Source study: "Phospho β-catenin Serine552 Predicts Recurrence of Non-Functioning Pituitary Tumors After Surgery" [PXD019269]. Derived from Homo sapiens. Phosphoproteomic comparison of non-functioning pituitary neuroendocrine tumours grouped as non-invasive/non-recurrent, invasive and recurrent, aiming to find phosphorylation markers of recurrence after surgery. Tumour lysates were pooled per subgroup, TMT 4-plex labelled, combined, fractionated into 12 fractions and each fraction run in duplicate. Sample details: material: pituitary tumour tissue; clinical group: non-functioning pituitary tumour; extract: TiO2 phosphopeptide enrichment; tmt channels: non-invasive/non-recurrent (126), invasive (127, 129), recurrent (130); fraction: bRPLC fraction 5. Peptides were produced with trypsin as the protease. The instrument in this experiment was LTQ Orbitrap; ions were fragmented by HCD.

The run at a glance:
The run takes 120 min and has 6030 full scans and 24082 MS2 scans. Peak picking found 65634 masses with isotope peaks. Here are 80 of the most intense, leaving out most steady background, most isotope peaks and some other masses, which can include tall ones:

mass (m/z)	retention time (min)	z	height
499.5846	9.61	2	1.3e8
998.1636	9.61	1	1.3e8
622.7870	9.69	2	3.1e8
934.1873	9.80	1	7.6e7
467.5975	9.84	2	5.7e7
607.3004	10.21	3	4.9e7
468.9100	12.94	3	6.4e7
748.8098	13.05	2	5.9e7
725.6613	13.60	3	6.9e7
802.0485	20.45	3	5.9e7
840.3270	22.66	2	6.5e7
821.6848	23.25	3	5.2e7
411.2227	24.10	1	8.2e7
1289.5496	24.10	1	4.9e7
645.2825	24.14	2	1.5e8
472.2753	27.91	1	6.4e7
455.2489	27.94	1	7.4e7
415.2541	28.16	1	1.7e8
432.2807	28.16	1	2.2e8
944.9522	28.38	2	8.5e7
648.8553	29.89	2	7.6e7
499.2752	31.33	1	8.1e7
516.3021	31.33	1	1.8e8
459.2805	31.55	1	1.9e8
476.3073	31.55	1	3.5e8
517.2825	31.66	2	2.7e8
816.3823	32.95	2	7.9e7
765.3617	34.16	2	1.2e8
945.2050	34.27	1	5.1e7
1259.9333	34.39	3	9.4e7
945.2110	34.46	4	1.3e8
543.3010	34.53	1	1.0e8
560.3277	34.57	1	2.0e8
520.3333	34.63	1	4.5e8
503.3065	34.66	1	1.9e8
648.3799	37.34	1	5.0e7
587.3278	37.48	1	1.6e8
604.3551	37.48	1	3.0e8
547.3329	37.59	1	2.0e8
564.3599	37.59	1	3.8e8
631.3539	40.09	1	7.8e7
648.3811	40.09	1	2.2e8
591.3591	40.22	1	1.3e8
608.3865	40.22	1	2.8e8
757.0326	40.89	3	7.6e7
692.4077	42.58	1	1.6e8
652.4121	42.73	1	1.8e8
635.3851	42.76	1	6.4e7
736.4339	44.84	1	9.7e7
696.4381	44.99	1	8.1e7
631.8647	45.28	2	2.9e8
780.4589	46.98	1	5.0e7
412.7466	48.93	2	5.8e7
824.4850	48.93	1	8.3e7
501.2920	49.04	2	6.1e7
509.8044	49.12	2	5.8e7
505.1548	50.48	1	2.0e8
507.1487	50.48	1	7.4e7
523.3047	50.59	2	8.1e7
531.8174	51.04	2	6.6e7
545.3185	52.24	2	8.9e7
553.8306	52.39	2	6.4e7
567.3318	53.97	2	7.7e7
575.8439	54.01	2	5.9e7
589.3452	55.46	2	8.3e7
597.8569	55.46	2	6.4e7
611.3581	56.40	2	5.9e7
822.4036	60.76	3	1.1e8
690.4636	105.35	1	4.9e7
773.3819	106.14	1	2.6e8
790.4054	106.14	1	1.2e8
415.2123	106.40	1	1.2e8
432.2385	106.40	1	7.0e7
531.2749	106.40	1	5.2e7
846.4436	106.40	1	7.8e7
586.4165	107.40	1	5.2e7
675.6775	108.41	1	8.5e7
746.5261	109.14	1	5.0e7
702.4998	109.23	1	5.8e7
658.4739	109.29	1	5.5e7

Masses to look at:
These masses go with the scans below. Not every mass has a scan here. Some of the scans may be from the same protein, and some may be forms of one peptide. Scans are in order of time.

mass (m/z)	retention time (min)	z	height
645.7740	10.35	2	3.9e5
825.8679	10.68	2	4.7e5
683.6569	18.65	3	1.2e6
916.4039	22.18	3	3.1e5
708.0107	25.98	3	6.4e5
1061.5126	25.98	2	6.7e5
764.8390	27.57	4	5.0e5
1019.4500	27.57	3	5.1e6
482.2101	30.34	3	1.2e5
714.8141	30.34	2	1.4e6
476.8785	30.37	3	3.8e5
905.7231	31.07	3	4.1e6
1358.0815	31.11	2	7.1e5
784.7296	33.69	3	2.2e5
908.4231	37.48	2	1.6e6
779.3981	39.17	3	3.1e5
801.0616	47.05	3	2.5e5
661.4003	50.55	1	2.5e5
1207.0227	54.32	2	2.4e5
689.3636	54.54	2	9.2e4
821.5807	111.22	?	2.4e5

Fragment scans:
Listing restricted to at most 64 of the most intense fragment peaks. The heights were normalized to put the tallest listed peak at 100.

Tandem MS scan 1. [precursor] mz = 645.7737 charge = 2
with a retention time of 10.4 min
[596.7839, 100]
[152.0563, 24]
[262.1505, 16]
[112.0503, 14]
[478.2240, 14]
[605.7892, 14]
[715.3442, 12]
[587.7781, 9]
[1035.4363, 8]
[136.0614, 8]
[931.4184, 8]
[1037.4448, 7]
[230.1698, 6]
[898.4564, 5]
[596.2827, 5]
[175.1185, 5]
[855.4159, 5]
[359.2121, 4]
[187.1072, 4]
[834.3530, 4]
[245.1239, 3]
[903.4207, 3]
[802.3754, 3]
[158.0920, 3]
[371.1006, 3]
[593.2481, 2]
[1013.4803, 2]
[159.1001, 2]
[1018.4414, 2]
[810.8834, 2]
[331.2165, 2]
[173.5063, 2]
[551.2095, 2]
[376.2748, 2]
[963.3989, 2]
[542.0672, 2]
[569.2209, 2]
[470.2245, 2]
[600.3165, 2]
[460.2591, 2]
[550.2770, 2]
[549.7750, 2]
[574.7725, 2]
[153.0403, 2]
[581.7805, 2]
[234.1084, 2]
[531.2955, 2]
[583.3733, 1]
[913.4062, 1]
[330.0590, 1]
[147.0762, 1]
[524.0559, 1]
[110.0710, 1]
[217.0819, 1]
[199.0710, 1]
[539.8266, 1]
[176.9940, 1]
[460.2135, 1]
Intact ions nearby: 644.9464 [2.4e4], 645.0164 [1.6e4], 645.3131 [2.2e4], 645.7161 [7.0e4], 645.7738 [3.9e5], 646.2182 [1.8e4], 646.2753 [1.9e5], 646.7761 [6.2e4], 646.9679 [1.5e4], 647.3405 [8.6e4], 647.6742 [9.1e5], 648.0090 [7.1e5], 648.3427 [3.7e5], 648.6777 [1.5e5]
Annotated peaks:
- 175.12: y1
- 262.15: y2
- 478.22: y4
- 593.25: y5
- 359.21: b1
- 460.26: b2
- 531.30: b3
- 158.09: y1-NH3
- 245.12: y2-NH3
- 460.21: y4-H2O
- 834.35: y8-H3PO4
- 600.32: b4-H3PO4
- 715.34: b5-H3PO4
- 802.38: b6-H3PO4
- 931.42: b7-H3PO4
- 1018.44: b8-H3PO4
- 331.22: a1
- 596.78: prec-H3PO4++
- 199.07: internal-SE-H2O
- 217.08: internal-SE
- 230.17: tag ion
Plausible peptides:
1. (tmt)-ETAS(ph)DSESR, 99%
From: Phosphatidate cytidylyltransferase 2 (CDS2, O95674)

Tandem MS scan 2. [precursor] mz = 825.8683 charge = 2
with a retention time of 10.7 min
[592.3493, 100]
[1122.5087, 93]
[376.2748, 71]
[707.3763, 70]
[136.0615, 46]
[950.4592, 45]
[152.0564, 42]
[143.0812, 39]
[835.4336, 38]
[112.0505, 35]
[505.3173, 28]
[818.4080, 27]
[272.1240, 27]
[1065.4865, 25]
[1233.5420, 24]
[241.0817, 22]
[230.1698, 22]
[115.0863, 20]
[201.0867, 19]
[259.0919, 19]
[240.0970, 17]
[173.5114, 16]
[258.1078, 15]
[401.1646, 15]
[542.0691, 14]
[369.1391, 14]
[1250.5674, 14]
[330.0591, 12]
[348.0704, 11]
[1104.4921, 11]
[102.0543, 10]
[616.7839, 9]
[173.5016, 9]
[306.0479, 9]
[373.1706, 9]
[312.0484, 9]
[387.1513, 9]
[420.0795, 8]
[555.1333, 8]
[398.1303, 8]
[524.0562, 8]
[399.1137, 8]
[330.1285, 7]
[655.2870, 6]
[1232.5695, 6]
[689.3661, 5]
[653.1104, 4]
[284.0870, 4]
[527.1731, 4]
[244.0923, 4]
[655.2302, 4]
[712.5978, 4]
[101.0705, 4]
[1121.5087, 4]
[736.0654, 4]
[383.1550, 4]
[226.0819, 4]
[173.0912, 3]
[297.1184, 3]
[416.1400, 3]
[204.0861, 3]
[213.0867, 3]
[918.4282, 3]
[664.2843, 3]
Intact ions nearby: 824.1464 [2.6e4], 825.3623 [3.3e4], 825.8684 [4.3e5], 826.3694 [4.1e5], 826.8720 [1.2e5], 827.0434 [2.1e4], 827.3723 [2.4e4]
Annotated peaks:
- 376.27: y1
- 505.32: y2
- 592.35: y3
- 707.38: y4
- 835.43: y5
- 950.46: y6
- 1065.49: y7
- 1122.51: y8
- 1250.57: y9
- 143.08: b2
- 272.12: b3
- 401.16: b4
- 689.37: y4-H2O
- 818.41: y5-NH3
- 1104.49: y8-H2O
- 1233.54: y9-NH3
- 616.78: y9-H2O++
- 383.16: b4-H2O
- 115.09: a2
- 373.17: a4
- 173.09: internal-AE-CO
- 201.09: internal-AE
- 240.10: internal-EQ-H2O
- 241.08: internal-EE-H2O
- 244.09: internal-DQ
- 258.11: internal-EQ
- 259.09: internal-EE
- 330.13: internal-AEE
- 369.14: internal-EEQ-H2O
- 387.15: internal-EEQ
- 416.14: internal-QGDD
- 101.07: Imm-Q
- 102.05: Imm-E
- 230.17: tag ion
Plausible peptides:
1. AAEEQGDDQDSEK(tmt), 99%
From: Heterogeneous nuclear ribonucleoprotein U-like protein 2 (HNRNPUL2, Q1KMD3)

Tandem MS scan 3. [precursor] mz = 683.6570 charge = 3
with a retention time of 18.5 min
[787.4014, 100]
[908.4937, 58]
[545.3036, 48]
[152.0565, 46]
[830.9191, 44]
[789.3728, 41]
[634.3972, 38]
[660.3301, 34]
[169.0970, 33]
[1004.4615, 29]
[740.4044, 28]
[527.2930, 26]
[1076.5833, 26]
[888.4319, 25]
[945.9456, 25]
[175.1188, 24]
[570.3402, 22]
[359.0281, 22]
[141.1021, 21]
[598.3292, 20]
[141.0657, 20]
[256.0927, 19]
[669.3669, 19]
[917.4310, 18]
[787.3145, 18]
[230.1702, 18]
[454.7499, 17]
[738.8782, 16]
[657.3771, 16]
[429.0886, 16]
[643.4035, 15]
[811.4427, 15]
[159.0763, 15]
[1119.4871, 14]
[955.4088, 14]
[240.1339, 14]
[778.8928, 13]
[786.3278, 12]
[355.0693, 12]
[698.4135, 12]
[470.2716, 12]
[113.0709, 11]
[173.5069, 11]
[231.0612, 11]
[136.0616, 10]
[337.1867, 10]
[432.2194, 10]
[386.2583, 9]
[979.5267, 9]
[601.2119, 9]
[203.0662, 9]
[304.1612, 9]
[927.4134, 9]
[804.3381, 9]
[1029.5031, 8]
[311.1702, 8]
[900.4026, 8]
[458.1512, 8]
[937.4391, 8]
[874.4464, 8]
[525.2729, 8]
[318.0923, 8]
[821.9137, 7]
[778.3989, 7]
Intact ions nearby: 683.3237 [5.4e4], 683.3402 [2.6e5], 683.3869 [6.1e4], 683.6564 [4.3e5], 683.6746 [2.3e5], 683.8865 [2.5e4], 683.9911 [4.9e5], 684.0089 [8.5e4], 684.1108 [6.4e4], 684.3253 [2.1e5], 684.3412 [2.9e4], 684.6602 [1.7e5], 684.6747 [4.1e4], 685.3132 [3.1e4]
Annotated peaks:
- 175.12: y1
- 304.16: y2
- 432.22: y3
- 545.30: y4
- 660.33: y5
- 789.37: y6
- 917.43: y7
- 1004.46: y8
- 1119.49: y9
- 738.88: y10++
- 787.40: y11++
- 830.92: y12++
- 888.43: y13++
- 945.95: y14++
- 159.08: b2
- 527.29: y4-H2O
- 900.40: y7-NH3
- 778.40: y11-H2O++
- 778.89: y11-NH3++
- 821.91: y12-H2O++
- 937.44: y14-NH3++
- 141.07: b2-H2O
- 256.09: b3-H2O
- 458.15: b5-H2O
- 203.07: internal-DS
- 231.06: internal-DD
- 318.09: internal-DDS
- 570.34: internal-PK(tmt)D
- 657.38: internal-DSPK(tmt)
- 230.17: tag ion
Plausible peptides:
1. GTDDSPK(tmt)DSQEDLQER, 99%
From: Transcription elongation factor A protein-like 3 (TCEAL3, Q969E4) (or a close relative)

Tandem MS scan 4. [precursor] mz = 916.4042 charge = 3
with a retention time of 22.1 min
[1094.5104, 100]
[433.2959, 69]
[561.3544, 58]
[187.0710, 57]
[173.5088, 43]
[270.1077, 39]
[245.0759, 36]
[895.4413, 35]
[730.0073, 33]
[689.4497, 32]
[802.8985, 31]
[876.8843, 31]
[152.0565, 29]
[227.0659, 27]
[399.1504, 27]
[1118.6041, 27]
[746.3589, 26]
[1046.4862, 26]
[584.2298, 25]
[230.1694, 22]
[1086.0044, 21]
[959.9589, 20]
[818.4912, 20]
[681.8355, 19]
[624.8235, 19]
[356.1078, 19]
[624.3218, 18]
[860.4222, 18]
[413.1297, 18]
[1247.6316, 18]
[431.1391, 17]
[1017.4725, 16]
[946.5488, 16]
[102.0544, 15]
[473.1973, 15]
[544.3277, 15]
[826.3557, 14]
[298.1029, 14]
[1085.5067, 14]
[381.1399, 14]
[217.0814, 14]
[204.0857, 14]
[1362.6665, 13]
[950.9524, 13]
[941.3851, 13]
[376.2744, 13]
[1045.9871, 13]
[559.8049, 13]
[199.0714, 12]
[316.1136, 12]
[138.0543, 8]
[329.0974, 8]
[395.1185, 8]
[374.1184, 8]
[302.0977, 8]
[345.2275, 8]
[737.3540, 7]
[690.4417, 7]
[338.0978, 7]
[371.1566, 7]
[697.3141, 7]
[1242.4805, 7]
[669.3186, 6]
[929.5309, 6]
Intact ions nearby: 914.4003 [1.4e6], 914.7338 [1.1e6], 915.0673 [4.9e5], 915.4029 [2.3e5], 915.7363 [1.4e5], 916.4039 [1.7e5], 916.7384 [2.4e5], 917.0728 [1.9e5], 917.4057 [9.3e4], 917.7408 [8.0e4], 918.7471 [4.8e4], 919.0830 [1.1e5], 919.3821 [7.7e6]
Annotated peaks:
- 1118.60: y8
- 559.80: y8++
- 1247.63: y9
- 624.32: y9++
- 1362.67: y10
- 681.84: y10++
- 746.36: y11++
- 802.90: y12++
- 895.44: y14++
- 959.96: y15++
- 1017.47: y16++
- 1045.99: y17++
- 1094.51: y18++
- 245.08: b2
- 374.12: b3
- 431.14: b4
- 737.35: y11-H2O++
- 950.95: y15-H2O++
- 1085.51: y18-H2O++
- 1086.00: y18-NH3++
- 227.07: b2-H2O
- 356.11: b3-H2O
- 413.13: b4-H2O
- 102.05: a1
- 217.08: a2
- 187.07: internal-EG
- 270.11: internal-PGD
- 298.10: internal-EGE-H2O
- 302.10: internal-DEG
- 316.11: internal-EGE
- 399.15: internal-EPGD
- 584.23: internal-PGDEGQ
- 230.17: tag ion
- 624.82: y9++ M+1
- 1046.49: y17++ M+1
Plausible peptides:
1. EDEGEPGDEGQLEDEGSQEK(tmt)QGR, 99%
From: Transcription elongation factor A protein-like 3 (TCEAL3, Q969E4)

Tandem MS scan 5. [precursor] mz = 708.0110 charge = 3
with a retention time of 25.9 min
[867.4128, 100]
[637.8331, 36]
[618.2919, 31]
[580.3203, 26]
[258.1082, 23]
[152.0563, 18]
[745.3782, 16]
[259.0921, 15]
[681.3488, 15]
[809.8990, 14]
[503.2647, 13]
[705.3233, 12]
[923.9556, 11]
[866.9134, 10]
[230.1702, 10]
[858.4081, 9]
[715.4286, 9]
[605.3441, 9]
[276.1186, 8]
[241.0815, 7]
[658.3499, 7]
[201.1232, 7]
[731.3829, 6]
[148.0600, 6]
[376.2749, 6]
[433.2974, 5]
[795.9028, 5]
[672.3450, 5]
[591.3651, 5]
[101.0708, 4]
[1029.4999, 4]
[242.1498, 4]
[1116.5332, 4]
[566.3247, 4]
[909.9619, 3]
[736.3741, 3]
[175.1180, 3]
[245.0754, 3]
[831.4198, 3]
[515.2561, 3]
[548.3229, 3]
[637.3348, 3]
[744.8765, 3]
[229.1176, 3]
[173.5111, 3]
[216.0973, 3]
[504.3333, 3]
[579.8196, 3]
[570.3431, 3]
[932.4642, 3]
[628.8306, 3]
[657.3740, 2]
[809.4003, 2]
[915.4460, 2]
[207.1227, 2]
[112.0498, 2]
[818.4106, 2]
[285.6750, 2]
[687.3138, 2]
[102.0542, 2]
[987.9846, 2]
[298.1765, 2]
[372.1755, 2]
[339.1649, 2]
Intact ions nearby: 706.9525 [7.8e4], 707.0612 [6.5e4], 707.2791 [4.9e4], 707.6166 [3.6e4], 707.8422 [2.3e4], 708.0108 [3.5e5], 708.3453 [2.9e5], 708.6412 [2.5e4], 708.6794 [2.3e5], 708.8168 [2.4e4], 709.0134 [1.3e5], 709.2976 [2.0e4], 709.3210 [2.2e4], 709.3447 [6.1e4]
Annotated peaks:
- 148.06: y1
- 276.12: y2
- 503.26: b3
- 618.29: b4
- 705.32: b5
- 580.32: b7++
- 637.83: b8++
- 681.35: b9++
- 745.38: b10++
- 809.90: b11++
- 867.41: b12++
- 923.96: b13++
- 987.98: b14++
- 258.11: y2-H2O
- 259.09: y2-NH3
- 372.18: y3-NH3
- 687.31: b5-H2O
- 628.83: b8-H2O++
- 672.35: b9-H2O++
- 736.37: b10-H2O++
- 858.41: b12-H2O++
- 915.45: b13-NH3++
- 201.12: internal-DL-CO
- 216.10: internal-SQ
- 229.12: internal-DL
- 242.15: internal-LQ
- 245.08: internal-ED
- 570.34: internal-PK(tmt)D
- 657.37: internal-DSPK(tmt)
- 101.07: Imm-Q
- 102.05: Imm-E
- 230.17: tag ion
Plausible peptides:
1. (tmt)-GTDDSPK(tmt)DSQEDLQE, 99%
From: Transcription elongation factor A protein-like 3 (TCEAL3, Q969E4) (or a close relative)

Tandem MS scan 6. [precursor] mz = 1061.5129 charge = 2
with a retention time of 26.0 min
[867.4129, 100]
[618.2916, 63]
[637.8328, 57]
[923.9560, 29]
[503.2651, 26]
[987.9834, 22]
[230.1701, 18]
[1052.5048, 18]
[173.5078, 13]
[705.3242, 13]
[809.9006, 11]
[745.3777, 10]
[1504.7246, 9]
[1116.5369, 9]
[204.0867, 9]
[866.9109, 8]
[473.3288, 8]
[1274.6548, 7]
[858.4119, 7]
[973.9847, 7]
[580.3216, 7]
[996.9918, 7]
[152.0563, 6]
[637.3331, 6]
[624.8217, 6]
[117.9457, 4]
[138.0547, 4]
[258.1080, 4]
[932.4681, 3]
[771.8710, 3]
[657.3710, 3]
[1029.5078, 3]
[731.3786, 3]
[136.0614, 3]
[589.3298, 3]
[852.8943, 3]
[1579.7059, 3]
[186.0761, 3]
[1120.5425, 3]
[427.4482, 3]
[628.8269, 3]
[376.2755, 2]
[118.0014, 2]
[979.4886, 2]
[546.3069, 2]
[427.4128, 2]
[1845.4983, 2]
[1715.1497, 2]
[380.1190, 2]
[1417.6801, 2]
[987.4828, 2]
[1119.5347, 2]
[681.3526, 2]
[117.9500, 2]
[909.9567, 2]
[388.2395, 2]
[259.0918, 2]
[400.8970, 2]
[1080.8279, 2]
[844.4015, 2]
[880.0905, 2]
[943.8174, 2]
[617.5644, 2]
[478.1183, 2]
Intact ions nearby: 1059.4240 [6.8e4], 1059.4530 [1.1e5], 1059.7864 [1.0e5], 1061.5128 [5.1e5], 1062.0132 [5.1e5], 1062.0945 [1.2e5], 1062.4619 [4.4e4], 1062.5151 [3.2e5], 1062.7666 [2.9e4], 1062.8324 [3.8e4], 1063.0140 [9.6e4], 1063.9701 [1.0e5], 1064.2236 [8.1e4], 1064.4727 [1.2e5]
The same neutral mass as scan 5, at another charge and at about the same time. The peaks in common include scan 5's b7++, b8++, b9++, b10++, b11++, b12++, b13++ and b14++.
Annotated peaks:
- 1504.72: y11
- 388.24: b2
- 503.27: b3
- 618.29: b4
- 705.32: b5
- 580.32: b7++
- 1274.65: b8
- 637.83: b8++
- 681.35: b9++
- 745.38: b10++
- 809.90: b11++
- 867.41: b12++
- 923.96: b13++
- 987.98: b14++
- 258.11: y2-H2O
- 259.09: y2-NH3
- 628.83: b8-H2O++
- 858.41: b12-H2O++
- 1052.50: prec-H2O++
- 657.37: internal-DSPK(tmt)
- 230.17: tag ion
Plausible peptides:
1. (tmt)-GTDDSPK(tmt)DSQEDLQE, 99%
From: Transcription elongation factor A protein-like 3 (TCEAL3, Q969E4) (or a close relative)

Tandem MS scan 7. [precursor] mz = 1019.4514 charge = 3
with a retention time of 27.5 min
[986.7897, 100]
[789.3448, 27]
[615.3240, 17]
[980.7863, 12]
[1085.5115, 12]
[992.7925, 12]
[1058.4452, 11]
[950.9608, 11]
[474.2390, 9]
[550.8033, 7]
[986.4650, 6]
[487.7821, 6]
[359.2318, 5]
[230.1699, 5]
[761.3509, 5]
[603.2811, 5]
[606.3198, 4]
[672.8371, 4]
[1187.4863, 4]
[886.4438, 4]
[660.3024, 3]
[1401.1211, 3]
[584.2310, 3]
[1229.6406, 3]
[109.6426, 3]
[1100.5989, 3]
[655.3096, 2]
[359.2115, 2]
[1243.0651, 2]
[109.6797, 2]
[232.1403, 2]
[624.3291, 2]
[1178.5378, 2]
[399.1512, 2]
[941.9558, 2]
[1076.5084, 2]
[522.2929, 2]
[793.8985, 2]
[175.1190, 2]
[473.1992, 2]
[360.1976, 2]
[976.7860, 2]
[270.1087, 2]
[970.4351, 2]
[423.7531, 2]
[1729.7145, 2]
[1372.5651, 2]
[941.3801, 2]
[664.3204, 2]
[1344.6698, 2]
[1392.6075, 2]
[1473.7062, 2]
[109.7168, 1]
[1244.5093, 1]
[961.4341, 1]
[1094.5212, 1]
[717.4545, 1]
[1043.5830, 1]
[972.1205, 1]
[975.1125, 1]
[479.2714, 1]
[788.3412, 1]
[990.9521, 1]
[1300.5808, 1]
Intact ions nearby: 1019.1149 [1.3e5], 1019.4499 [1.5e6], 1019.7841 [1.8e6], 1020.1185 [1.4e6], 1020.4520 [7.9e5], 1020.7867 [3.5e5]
Annotated peaks:
- 175.12: y1
- 232.14: y2
- 360.20: y3
- 717.45: y4
- 359.23: y4++
- 423.75: y5++
- 487.78: y6++
- 359.21: b1
- 474.24: b2
- 603.28: b3
- 660.30: b4
- 789.34: b5
- 1058.45: b8
- 1187.49: b9
- 1244.51: b10
- 1372.57: b11
- 1729.71: b14
- 479.27: y6-NH3++
- 1043.58: y7-H3PO4
- 522.29: y7-H3PO4++
- 1100.60: y8-H3PO4
- 550.80: y8-H3PO4++
- 1229.64: y9-H3PO4
- 615.32: y9-H3PO4++
- 655.31: y9-H2O++
- 1344.67: y10-H3PO4
- 672.84: y10-H3PO4++
- 1473.71: y11-H3PO4
- 793.90: y12-H3PO4++
- 886.44: y14-H3PO4++
- 950.96: y15-H3PO4++
- 990.95: y15-H2O++
- 1085.51: y18-H3PO4++
- 1178.54: y20-H3PO4++
- 1243.07: y21-H3PO4++
- 1300.58: y22-H3PO4++
- 761.35: a5
- 986.79: prec-H3PO4+++
- 270.11: internal-PGD
- 399.15: internal-EPGD
- 584.23: internal-PGDEGQ
- 230.17: tag ion
Plausible peptides:
1. (tmt)-EDEGEPGDEGQLEDEGS(ph)QEK(tmt)QGR, 99%
From: Transcription elongation factor A protein-like 3 (TCEAL3, Q969E4)

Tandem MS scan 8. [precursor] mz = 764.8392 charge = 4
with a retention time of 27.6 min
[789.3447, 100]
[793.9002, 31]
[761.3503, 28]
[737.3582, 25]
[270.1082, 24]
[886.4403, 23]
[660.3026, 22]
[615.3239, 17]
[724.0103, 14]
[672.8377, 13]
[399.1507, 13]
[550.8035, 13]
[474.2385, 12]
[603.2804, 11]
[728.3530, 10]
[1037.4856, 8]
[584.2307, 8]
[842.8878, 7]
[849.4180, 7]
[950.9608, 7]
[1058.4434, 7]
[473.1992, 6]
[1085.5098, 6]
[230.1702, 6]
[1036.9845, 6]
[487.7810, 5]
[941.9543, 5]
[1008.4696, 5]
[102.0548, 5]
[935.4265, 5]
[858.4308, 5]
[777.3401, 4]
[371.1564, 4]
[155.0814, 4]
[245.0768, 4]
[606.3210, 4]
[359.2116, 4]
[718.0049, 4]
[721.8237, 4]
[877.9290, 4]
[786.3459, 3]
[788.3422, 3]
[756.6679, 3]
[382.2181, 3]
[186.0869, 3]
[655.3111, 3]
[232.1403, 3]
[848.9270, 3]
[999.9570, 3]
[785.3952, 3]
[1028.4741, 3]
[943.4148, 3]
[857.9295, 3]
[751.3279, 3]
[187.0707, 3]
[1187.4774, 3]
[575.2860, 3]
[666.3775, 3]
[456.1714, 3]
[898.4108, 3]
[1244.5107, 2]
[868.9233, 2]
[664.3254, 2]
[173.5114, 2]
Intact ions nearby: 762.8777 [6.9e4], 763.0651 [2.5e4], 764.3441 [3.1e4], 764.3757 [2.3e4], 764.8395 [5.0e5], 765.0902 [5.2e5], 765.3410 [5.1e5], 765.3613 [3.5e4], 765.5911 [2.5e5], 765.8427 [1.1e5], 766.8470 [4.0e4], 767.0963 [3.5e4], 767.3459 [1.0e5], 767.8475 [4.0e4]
Same neutral mass as scan 7, in a different charge state and at about the same time. Recurring here: that scan's b3, b4, b5, b8, b9, b10, y2 and y6++.
Annotated peaks:
- 232.14: y2
- 487.78: y6++
- 721.82: y10++
- 786.35: y11++
- 842.89: y12++
- 935.43: y14++
- 999.96: y15++
- 756.67: y18+++
- 359.21: b1
- 474.24: b2
- 603.28: b3
- 660.30: b4
- 789.34: b5
- 943.41: b7
- 1058.44: b8
- 1187.48: b9
- 1244.51: b10
- 550.80: y8-H3PO4++
- 615.32: y9-H3PO4++
- 655.31: y9-H2O++
- 672.84: y10-H3PO4++
- 737.36: y11-H3PO4++
- 777.34: y11-H2O++
- 793.90: y12-H3PO4++
- 857.93: y13-H3PO4++
- 898.41: y13-NH3++
- 886.44: y14-H3PO4++
- 950.96: y15-H3PO4++
- 1008.47: y16-H3PO4++
- 1036.98: y17-H3PO4++
- 1085.51: y18-H3PO4++
- 575.29: a3
- 761.35: a5
- 155.08: internal-PG
- 186.09: internal-GQ
- 187.07: internal-EG
- 245.08: internal-DE
- 270.11: internal-PGD
- 399.15: internal-EPGD
- 456.17: internal-PGDEG
- 584.23: internal-PGDEGQ
- 102.05: Imm-E
- 230.17: tag ion
- 858.43: y13-H3PO4++ M+1
- 1037.49: y17-H3PO4++ M+1
Plausible peptides:
1. (tmt)-EDEGEPGDEGQLEDEGS(ph)QEK(tmt)QGR, 99%
From: Transcription elongation factor A protein-like 3 (TCEAL3, Q969E4)

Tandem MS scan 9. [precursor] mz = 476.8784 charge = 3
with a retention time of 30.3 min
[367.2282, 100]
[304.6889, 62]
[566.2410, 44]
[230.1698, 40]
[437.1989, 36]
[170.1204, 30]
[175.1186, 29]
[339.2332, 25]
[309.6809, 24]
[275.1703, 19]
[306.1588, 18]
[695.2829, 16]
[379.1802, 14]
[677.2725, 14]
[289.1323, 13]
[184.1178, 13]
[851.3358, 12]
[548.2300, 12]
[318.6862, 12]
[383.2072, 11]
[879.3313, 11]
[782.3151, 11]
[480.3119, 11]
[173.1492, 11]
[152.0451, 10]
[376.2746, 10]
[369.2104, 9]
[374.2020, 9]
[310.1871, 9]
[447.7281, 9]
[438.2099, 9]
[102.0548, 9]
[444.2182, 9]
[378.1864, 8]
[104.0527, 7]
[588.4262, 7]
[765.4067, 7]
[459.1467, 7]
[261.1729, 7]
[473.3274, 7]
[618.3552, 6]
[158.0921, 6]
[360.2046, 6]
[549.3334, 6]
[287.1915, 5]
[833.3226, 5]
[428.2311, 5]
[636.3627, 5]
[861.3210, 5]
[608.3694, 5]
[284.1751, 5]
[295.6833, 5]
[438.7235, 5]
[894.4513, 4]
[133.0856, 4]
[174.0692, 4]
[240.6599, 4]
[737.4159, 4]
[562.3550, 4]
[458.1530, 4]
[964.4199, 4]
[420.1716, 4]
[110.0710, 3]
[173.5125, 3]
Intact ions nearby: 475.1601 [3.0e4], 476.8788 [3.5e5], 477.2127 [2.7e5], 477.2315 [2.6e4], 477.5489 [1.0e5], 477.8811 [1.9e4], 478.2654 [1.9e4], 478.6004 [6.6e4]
Annotated peaks:
- 175.12: y1
- 306.16: y2
- 437.20: y3
- 566.24: y4
- 695.28: y5
- 782.32: y6
- 367.23: b1
- 184.12: b1++
- 480.31: b2
- 240.66: b2++
- 158.09: y1-NH3
- 289.13: y2-NH3
- 420.17: y3-NH3
- 548.23: y4-H2O
- 677.27: y5-H2O
- 851.34: y7-H3PO4
- 964.42: y8-H3PO4
- 549.33: b3-H3PO4
- 275.17: b3-H3PO4++
- 636.36: b4-H3PO4
- 318.69: b4-H3PO4++
- 765.41: b5-H3PO4
- 383.21: b5-H3PO4++
- 894.45: b6-H3PO4
- 447.73: b6-H3PO4++
- 339.23: a1
- 444.22: prec-H3PO4+++
- 102.05: Imm-E
- 104.05: Imm-M
- 110.07: Imm-H
- 230.17: tag ion
Plausible peptides:
1. (tmt)-HLS(ph)SEEMMR, 95%
From: Transcription elongation factor A protein-like 3 (TCEAL3, Q969E4) (or a close relative)

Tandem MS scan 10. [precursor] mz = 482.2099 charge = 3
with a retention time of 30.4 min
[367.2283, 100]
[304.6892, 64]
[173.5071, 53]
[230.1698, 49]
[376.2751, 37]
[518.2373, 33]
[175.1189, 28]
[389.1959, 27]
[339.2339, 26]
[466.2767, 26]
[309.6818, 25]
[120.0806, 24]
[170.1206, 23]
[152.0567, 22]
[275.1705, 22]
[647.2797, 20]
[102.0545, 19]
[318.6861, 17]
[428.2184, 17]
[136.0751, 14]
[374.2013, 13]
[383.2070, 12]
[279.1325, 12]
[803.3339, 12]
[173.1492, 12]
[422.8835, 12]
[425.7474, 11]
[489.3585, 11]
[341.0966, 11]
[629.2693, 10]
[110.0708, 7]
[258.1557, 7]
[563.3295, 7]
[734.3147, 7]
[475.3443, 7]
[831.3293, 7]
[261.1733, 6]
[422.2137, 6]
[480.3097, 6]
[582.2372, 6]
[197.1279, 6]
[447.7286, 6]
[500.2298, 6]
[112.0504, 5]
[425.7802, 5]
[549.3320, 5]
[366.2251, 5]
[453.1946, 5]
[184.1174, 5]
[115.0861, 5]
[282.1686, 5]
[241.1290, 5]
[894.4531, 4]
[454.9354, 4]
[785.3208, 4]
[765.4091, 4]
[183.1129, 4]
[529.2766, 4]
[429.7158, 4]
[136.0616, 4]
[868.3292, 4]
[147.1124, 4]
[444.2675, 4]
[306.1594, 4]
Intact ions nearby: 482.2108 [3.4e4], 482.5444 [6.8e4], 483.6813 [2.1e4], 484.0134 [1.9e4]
Compared with scan 9, this peptide measures about 15.99 Da heavier. Recurring here: scan 9's b1, b1++, b2, y1 and y2. Shifted by that mass: scan 9's y3 to 453.19, y4 to 582.24.
Annotated peaks:
- 175.12: y1
- 306.16: y2
- 453.19: y3
- 582.24: y4
- 367.23: b1
- 184.12: b1++
- 480.31: b2
- 389.20: y3-CH4SO
- 518.24: y4-CH4SO
- 647.28: y5-CH4SO
- 734.31: y6-CH4SO
- 549.33: b3-H3PO4
- 275.17: b3-H3PO4++
- 318.69: b4-H3PO4++
- 765.41: b5-H3PO4
- 383.21: b5-H3PO4++
- 894.45: b6-H3PO4
- 447.73: b6-H3PO4++
- 339.23: a1
- 102.05: Imm-E
- 110.07: Imm-H
- 230.17: tag ion
Plausible peptides:
1. (tmt)-HLS(ph)SEEM(ox)MR, 55%
2. (tmt)-HLS(ph)SEEMM(ox)R, 40%
From: Transcription elongation factor A protein-like 3 (TCEAL3, Q969E4) (or a close relative)

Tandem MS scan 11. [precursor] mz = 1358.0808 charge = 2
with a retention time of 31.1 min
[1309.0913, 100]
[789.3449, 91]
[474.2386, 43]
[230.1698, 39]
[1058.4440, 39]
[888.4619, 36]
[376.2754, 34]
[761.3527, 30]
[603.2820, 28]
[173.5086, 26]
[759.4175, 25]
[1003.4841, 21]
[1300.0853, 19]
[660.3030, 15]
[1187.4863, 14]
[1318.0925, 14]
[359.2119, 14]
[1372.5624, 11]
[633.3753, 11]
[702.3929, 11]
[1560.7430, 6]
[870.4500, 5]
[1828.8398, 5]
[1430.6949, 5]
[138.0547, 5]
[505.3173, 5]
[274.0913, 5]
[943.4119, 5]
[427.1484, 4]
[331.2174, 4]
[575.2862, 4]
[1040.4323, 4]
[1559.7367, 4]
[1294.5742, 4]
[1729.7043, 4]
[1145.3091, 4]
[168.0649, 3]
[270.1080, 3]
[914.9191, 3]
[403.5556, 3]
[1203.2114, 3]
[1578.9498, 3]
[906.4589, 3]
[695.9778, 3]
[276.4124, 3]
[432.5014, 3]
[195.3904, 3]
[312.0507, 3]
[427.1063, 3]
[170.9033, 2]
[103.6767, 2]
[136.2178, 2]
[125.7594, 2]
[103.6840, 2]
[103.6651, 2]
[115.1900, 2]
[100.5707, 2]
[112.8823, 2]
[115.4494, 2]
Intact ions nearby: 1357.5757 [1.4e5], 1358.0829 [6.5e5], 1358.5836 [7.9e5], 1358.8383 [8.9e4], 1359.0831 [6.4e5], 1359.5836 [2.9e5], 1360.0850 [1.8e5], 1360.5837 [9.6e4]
Relative to scan 8, the neutral mass is about 341.18 Da lighter. Recurring here: that scan's b1, b2, b3, b4, b5, b7, b8 and b9.
Annotated peaks:
- 376.28: y1
- 505.32: y2
- 633.38: y3
- 359.21: b1
- 474.24: b2
- 603.28: b3
- 660.30: b4
- 789.34: b5
- 943.41: b7
- 1058.44: b8
- 1187.49: b9
- 1372.56: b11
- 1729.70: b14
- 702.39: y4-H3PO4
- 759.42: y5-H3PO4
- 888.46: y6-H3PO4
- 1003.48: y7-H3PO4
- 1430.69: y11-H3PO4
- 1559.74: y12-H3PO4
- 1828.84: y15-H3PO4
- 914.92: y15-H3PO4++
- 1040.43: b8-H2O
- 331.22: a1
- 575.29: a3
- 761.35: a5
- 1309.09: prec-H3PO4++
- 270.11: internal-PGD
- 230.17: tag ion
- 1560.74: y12-H3PO4 M+1
Plausible peptides:
1. (tmt)-EDEGEPGDEGQLEDEGS(ph)QEK(tmt), 99%
From: Transcription elongation factor A protein-like 3 (TCEAL3, Q969E4)

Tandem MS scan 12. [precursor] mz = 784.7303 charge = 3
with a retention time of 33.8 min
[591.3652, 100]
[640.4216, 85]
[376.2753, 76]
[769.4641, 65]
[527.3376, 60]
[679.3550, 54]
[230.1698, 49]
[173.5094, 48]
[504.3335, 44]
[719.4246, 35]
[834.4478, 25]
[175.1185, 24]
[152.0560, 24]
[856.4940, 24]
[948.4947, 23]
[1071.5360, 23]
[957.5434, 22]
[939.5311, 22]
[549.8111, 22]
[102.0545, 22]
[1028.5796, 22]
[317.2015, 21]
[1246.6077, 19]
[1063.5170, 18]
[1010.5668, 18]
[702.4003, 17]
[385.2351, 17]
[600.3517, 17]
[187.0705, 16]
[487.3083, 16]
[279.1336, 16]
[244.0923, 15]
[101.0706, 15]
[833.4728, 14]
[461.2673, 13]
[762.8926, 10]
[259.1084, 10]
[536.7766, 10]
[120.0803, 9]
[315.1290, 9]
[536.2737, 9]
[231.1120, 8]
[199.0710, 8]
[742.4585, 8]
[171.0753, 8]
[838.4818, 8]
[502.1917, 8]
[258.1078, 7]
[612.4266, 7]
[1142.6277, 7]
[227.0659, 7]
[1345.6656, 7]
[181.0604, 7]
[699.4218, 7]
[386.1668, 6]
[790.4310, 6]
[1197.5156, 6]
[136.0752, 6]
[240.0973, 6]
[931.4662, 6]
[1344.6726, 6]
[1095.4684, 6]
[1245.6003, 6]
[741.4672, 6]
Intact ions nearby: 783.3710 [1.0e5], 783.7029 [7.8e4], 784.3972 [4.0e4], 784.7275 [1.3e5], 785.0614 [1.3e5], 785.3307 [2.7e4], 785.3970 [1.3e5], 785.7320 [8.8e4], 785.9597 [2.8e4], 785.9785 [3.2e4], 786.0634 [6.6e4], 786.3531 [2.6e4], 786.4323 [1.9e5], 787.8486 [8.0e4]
Annotated peaks:
- 376.28: y1
- 504.33: y2
- 591.37: y3
- 719.42: y4
- 834.45: y5
- 948.49: y6
- 1063.52: y7
- 317.20: b1
- 527.34: b3
- 640.42: b4
- 769.46: b5
- 856.49: b6
- 957.54: b7
- 1028.58: b8
- 1142.63: b9
- 487.31: y2-NH3
- 702.40: y4-NH3
- 931.47: y6-NH3
- 838.48: b6-H2O
- 939.53: b7-H2O
- 1010.57: b8-H2O
- 612.43: a4
- 741.47: a5
- 244.09: internal-N(deam)Q
- 101.07: Imm-Q
- 102.05: Imm-E
- 230.17: tag ion
Plausible peptides:
1. (tmt)-SPLIESTANM(ox)DNN(deam)QSQK(tmt), 85%
2. (tmt)-SPLIESTANM(ox)DN(deam)NQSQK(tmt), 15%
From: Protein phosphatase 1 regulatory subunit 12A (PPP1R12A, O14974)

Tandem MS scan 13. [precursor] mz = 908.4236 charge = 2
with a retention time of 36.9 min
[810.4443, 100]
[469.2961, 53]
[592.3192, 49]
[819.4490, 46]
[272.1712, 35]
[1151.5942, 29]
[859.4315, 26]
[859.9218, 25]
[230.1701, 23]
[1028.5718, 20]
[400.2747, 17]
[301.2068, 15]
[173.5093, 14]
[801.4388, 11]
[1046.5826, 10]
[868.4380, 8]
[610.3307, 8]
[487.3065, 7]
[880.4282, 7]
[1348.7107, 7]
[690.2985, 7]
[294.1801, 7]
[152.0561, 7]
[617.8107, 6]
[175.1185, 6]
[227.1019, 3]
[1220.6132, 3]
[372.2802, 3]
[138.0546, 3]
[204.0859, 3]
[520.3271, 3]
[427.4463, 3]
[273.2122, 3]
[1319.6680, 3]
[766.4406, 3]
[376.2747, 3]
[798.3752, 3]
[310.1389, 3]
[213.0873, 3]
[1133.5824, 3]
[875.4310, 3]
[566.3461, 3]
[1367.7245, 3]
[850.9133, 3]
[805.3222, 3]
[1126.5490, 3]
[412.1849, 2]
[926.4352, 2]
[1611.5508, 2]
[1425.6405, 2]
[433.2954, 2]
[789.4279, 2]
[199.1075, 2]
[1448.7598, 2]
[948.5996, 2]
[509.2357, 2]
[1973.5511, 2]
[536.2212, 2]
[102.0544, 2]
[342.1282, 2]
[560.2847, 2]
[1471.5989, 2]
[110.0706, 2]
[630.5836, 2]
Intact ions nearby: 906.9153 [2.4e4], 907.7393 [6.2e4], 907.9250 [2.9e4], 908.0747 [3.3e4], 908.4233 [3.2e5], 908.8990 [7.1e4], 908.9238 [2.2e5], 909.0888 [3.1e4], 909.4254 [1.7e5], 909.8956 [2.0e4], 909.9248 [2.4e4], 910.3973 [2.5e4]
Annotated peaks:
- 175.12: y1
- 272.17: y2
- 536.22: y4
- 690.30: y6
- 805.32: y7
- 301.21: b1
- 400.27: b2
- 1126.55: b8
- 592.32: y6-H3PO4
- 1151.59: y11-H3PO4
- 469.30: b3-H3PO4
- 566.35: b4-H3PO4
- 880.43: b6-H2O
- 1028.57: b8-H3PO4
- 273.21: a1
- 372.28: a2
- 859.43: prec-H3PO4++
- 560.28: internal-PPHLD
- 110.07: Imm-H
- 230.17: tag ion
Plausible peptides:
1. (tmt)-AVS(ph)PPHLDGPPS(ph)PR, 99%
From: Protein PML (PML, P29590)

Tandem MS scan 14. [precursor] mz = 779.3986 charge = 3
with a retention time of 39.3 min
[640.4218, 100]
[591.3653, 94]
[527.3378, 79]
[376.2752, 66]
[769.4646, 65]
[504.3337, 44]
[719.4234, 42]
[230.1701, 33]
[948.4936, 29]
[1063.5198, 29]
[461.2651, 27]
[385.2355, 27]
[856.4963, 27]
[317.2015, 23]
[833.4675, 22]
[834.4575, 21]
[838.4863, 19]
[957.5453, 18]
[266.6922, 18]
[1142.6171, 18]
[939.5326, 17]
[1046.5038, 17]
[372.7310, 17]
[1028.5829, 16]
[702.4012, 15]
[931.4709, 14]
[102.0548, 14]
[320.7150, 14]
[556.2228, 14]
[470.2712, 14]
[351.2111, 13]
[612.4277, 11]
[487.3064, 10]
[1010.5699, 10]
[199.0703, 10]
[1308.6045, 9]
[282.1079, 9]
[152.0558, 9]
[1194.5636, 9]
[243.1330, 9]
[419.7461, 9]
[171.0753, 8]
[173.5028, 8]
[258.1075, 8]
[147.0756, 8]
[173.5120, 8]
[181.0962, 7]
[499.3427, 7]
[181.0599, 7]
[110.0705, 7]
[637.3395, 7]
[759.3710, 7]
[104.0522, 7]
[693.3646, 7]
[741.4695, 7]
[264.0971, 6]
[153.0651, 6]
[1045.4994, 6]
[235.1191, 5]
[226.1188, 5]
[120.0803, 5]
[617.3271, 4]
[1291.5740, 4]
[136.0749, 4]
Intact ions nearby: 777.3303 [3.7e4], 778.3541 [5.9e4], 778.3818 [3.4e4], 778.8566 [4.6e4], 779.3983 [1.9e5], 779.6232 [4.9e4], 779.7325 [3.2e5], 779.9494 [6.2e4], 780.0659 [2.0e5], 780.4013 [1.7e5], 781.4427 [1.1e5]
Relative to scan 12, the neutral mass is about 16.00 Da lighter. Shared peaks include scan 12's b9, y1, y2, y3, y4, y5, y6 and y7.
Annotated peaks:
- 376.28: y1
- 504.33: y2
- 591.37: y3
- 719.42: y4
- 834.46: y5
- 948.49: y6
- 1063.52: y7
- 1194.56: y8
- 1308.60: y9
- 317.20: b1
- 527.34: b3
- 640.42: b4
- 769.46: b5
- 856.50: b6
- 957.55: b7
- 1028.58: b8
- 1142.62: b9
- 487.31: y2-NH3
- 702.40: y4-NH3
- 351.21: y4-H2O++
- 931.47: y6-NH3
- 1291.57: y9-NH3
- 838.49: b6-H2O
- 939.53: b7-H2O
- 1010.57: b8-H2O
- 499.34: a3
- 612.43: a4
- 741.47: a5
- 243.13: internal-IE
- 102.05: Imm-E
- 104.05: Imm-M
- 230.17: tag ion
Plausible peptides:
1. (tmt)-SPLIESTANMDNN(deam)QSQK(tmt), 65%
2. (tmt)-SPLIESTANMDN(deam)NQSQK(tmt), 35%
From: Protein phosphatase 1 regulatory subunit 12A (PPP1R12A, O14974)

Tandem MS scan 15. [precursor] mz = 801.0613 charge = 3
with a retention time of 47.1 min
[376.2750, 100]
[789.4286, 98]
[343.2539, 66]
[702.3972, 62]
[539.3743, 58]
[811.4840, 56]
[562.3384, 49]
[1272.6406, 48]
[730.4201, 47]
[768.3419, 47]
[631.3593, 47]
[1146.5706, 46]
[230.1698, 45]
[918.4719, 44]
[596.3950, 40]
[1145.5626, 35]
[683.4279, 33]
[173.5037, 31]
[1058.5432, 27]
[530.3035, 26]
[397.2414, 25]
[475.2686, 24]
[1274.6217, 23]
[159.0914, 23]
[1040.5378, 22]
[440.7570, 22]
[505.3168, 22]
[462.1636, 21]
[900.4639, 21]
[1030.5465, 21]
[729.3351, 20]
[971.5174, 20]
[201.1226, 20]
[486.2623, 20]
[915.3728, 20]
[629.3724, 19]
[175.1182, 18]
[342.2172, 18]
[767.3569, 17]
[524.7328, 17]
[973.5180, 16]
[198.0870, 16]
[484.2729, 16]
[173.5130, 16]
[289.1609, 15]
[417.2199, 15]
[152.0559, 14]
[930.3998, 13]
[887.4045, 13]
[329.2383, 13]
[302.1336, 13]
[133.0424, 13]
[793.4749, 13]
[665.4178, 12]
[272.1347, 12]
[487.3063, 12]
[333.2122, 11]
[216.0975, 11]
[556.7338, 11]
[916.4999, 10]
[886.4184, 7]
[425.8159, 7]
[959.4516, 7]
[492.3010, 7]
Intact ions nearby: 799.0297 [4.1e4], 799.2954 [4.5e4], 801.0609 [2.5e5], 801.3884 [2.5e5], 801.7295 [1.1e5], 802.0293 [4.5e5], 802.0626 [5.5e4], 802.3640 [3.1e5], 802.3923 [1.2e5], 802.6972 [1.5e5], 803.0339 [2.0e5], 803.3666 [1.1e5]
Annotated peaks:
- 376.28: y1
- 505.32: y2
- 562.34: y3
- 729.34: y4
- 887.40: y6
- 343.25: b1
- 539.37: b3
- 596.40: b4
- 683.43: b5
- 811.48: b6
- 971.52: b7
- 1058.54: b8
- 1272.64: b10
- 487.31: y2-H2O
- 631.36: y4-H3PO4
- 702.40: y5-H3PO4
- 789.43: y6-H3PO4
- 918.47: y7-H3PO4
- 1146.57: y9-H3PO4
- 665.42: b5-H2O
- 793.47: b6-H2O
- 1040.54: b8-H2O
- 1030.55: a8
- 198.09: internal-SQ-H2O
- 216.10: internal-SQ
- 302.13: internal-SVD
- 462.16: internal-C(cam)SVD
- 133.04: Imm-C(cam)
- 230.17: tag ion
Plausible peptides:
1. (tmt)-LPVGSQC(cam)SVDLESAS(ph)GEK(tmt), 99%
From: Tenascin (TNC, P24821)

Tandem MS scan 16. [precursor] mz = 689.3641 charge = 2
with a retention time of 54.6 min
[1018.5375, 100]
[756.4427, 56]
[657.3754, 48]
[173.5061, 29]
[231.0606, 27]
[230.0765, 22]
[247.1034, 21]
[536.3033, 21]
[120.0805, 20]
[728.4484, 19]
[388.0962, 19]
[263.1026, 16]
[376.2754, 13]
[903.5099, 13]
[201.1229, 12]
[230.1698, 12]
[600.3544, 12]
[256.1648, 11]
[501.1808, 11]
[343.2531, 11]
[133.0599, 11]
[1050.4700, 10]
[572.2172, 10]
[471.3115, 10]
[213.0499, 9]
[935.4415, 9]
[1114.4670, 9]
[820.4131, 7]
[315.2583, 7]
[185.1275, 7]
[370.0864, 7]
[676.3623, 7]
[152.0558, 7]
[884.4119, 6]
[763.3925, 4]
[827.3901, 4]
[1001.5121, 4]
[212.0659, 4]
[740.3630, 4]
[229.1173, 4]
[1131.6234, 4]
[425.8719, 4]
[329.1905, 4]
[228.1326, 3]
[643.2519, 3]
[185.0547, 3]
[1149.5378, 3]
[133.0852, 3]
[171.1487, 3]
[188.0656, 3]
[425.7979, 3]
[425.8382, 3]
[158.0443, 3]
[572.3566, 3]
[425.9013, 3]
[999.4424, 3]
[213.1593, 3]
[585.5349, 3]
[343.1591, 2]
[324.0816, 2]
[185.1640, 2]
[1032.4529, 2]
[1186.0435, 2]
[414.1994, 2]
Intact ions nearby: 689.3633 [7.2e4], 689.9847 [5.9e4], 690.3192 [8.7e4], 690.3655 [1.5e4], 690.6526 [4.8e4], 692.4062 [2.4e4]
Annotated peaks:
- 133.06: y1
- 247.10: y2
- 343.25: b1
- 471.31: b2
- 600.35: b3
- 657.38: b4
- 756.44: b5
- 903.51: b6
- 1018.54: b7
- 1131.62: b8
- 230.08: y2-NH3
- 343.16: y3-NH3
- 1001.51: b7-NH3
- 315.26: a1
- 572.36: a3
- 728.45: a5
- 201.12: internal-DI-CO
- 228.13: internal-IN
- 229.12: internal-DI
- 263.10: internal-FD
- 414.20: internal-QEGV
- 120.08: Imm-F
- 230.17: tag ion
Plausible peptides:
1. (tmt)-IQEGVFDINN, 99%
From: Ras-related protein Rab-2A (RAB2A, P61019)

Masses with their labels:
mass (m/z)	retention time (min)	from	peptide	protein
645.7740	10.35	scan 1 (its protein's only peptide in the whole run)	(tmt)-ETAS(ph)DSESR	CDS2 (rests on one peptide)
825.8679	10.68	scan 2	AAEEQGDDQDSEK(tmt)	HNRNPUL2
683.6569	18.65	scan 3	GTDDSPK(tmt)DSQEDLQER	TCEAL3 (or a close relative)
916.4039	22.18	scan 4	EDEGEPGDEGQLEDEGSQEK(tmt)QGR	TCEAL3
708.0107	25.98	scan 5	(tmt)-GTDDSPK(tmt)DSQEDLQE	TCEAL3 (or a close relative)
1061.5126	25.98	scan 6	(tmt)-GTDDSPK(tmt)DSQEDLQE	TCEAL3 (or a close relative)
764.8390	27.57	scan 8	(tmt)-EDEGEPGDEGQLEDEGS(ph)QEK(tmt)QGR	TCEAL3
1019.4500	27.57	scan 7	(tmt)-EDEGEPGDEGQLEDEGS(ph)QEK(tmt)QGR	TCEAL3
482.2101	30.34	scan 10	(tmt)-HLS(ph)SEEM(ox)MR (site uncertain)	TCEAL3 (or a close relative)
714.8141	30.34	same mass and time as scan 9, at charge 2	(tmt)-HLS(ph)SEEMMR	TCEAL3 (or a close relative)
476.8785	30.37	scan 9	(tmt)-HLS(ph)SEEMMR	TCEAL3 (or a close relative)
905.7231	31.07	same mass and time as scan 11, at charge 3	(tmt)-EDEGEPGDEGQLEDEGS(ph)QEK(tmt)	TCEAL3
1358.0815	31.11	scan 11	(tmt)-EDEGEPGDEGQLEDEGS(ph)QEK(tmt)	TCEAL3
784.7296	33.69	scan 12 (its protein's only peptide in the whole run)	(tmt)-SPLIESTANM(ox)DNN(deam)QSQK(tmt) (site uncertain)	PPP1R12A (rests on one peptide)
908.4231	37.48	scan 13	(tmt)-AVS(ph)PPHLDGPPS(ph)PR	PML
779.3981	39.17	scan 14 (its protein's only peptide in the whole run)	(tmt)-SPLIESTANMDNN(deam)QSQK(tmt) (site uncertain)	PPP1R12A (rests on one peptide)
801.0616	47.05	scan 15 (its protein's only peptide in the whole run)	(tmt)-LPVGSQC(cam)SVDLESAS(ph)GEK(tmt)	TNC (rests on one peptide)
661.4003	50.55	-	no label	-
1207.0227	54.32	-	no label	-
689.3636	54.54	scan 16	(tmt)-IQEGVFDINN	RAB2A
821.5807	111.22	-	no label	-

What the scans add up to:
- Scans 3, 4, 5, 6, 7, 8, 9, 10 and 11: 5 peptides of Transcription elongation factor A protein-like 3 (TCEAL3, Q969E4). These scans cover residues 49-71 and 117-141 of its 200 residues. 3 of the peptides could also come from a close relative.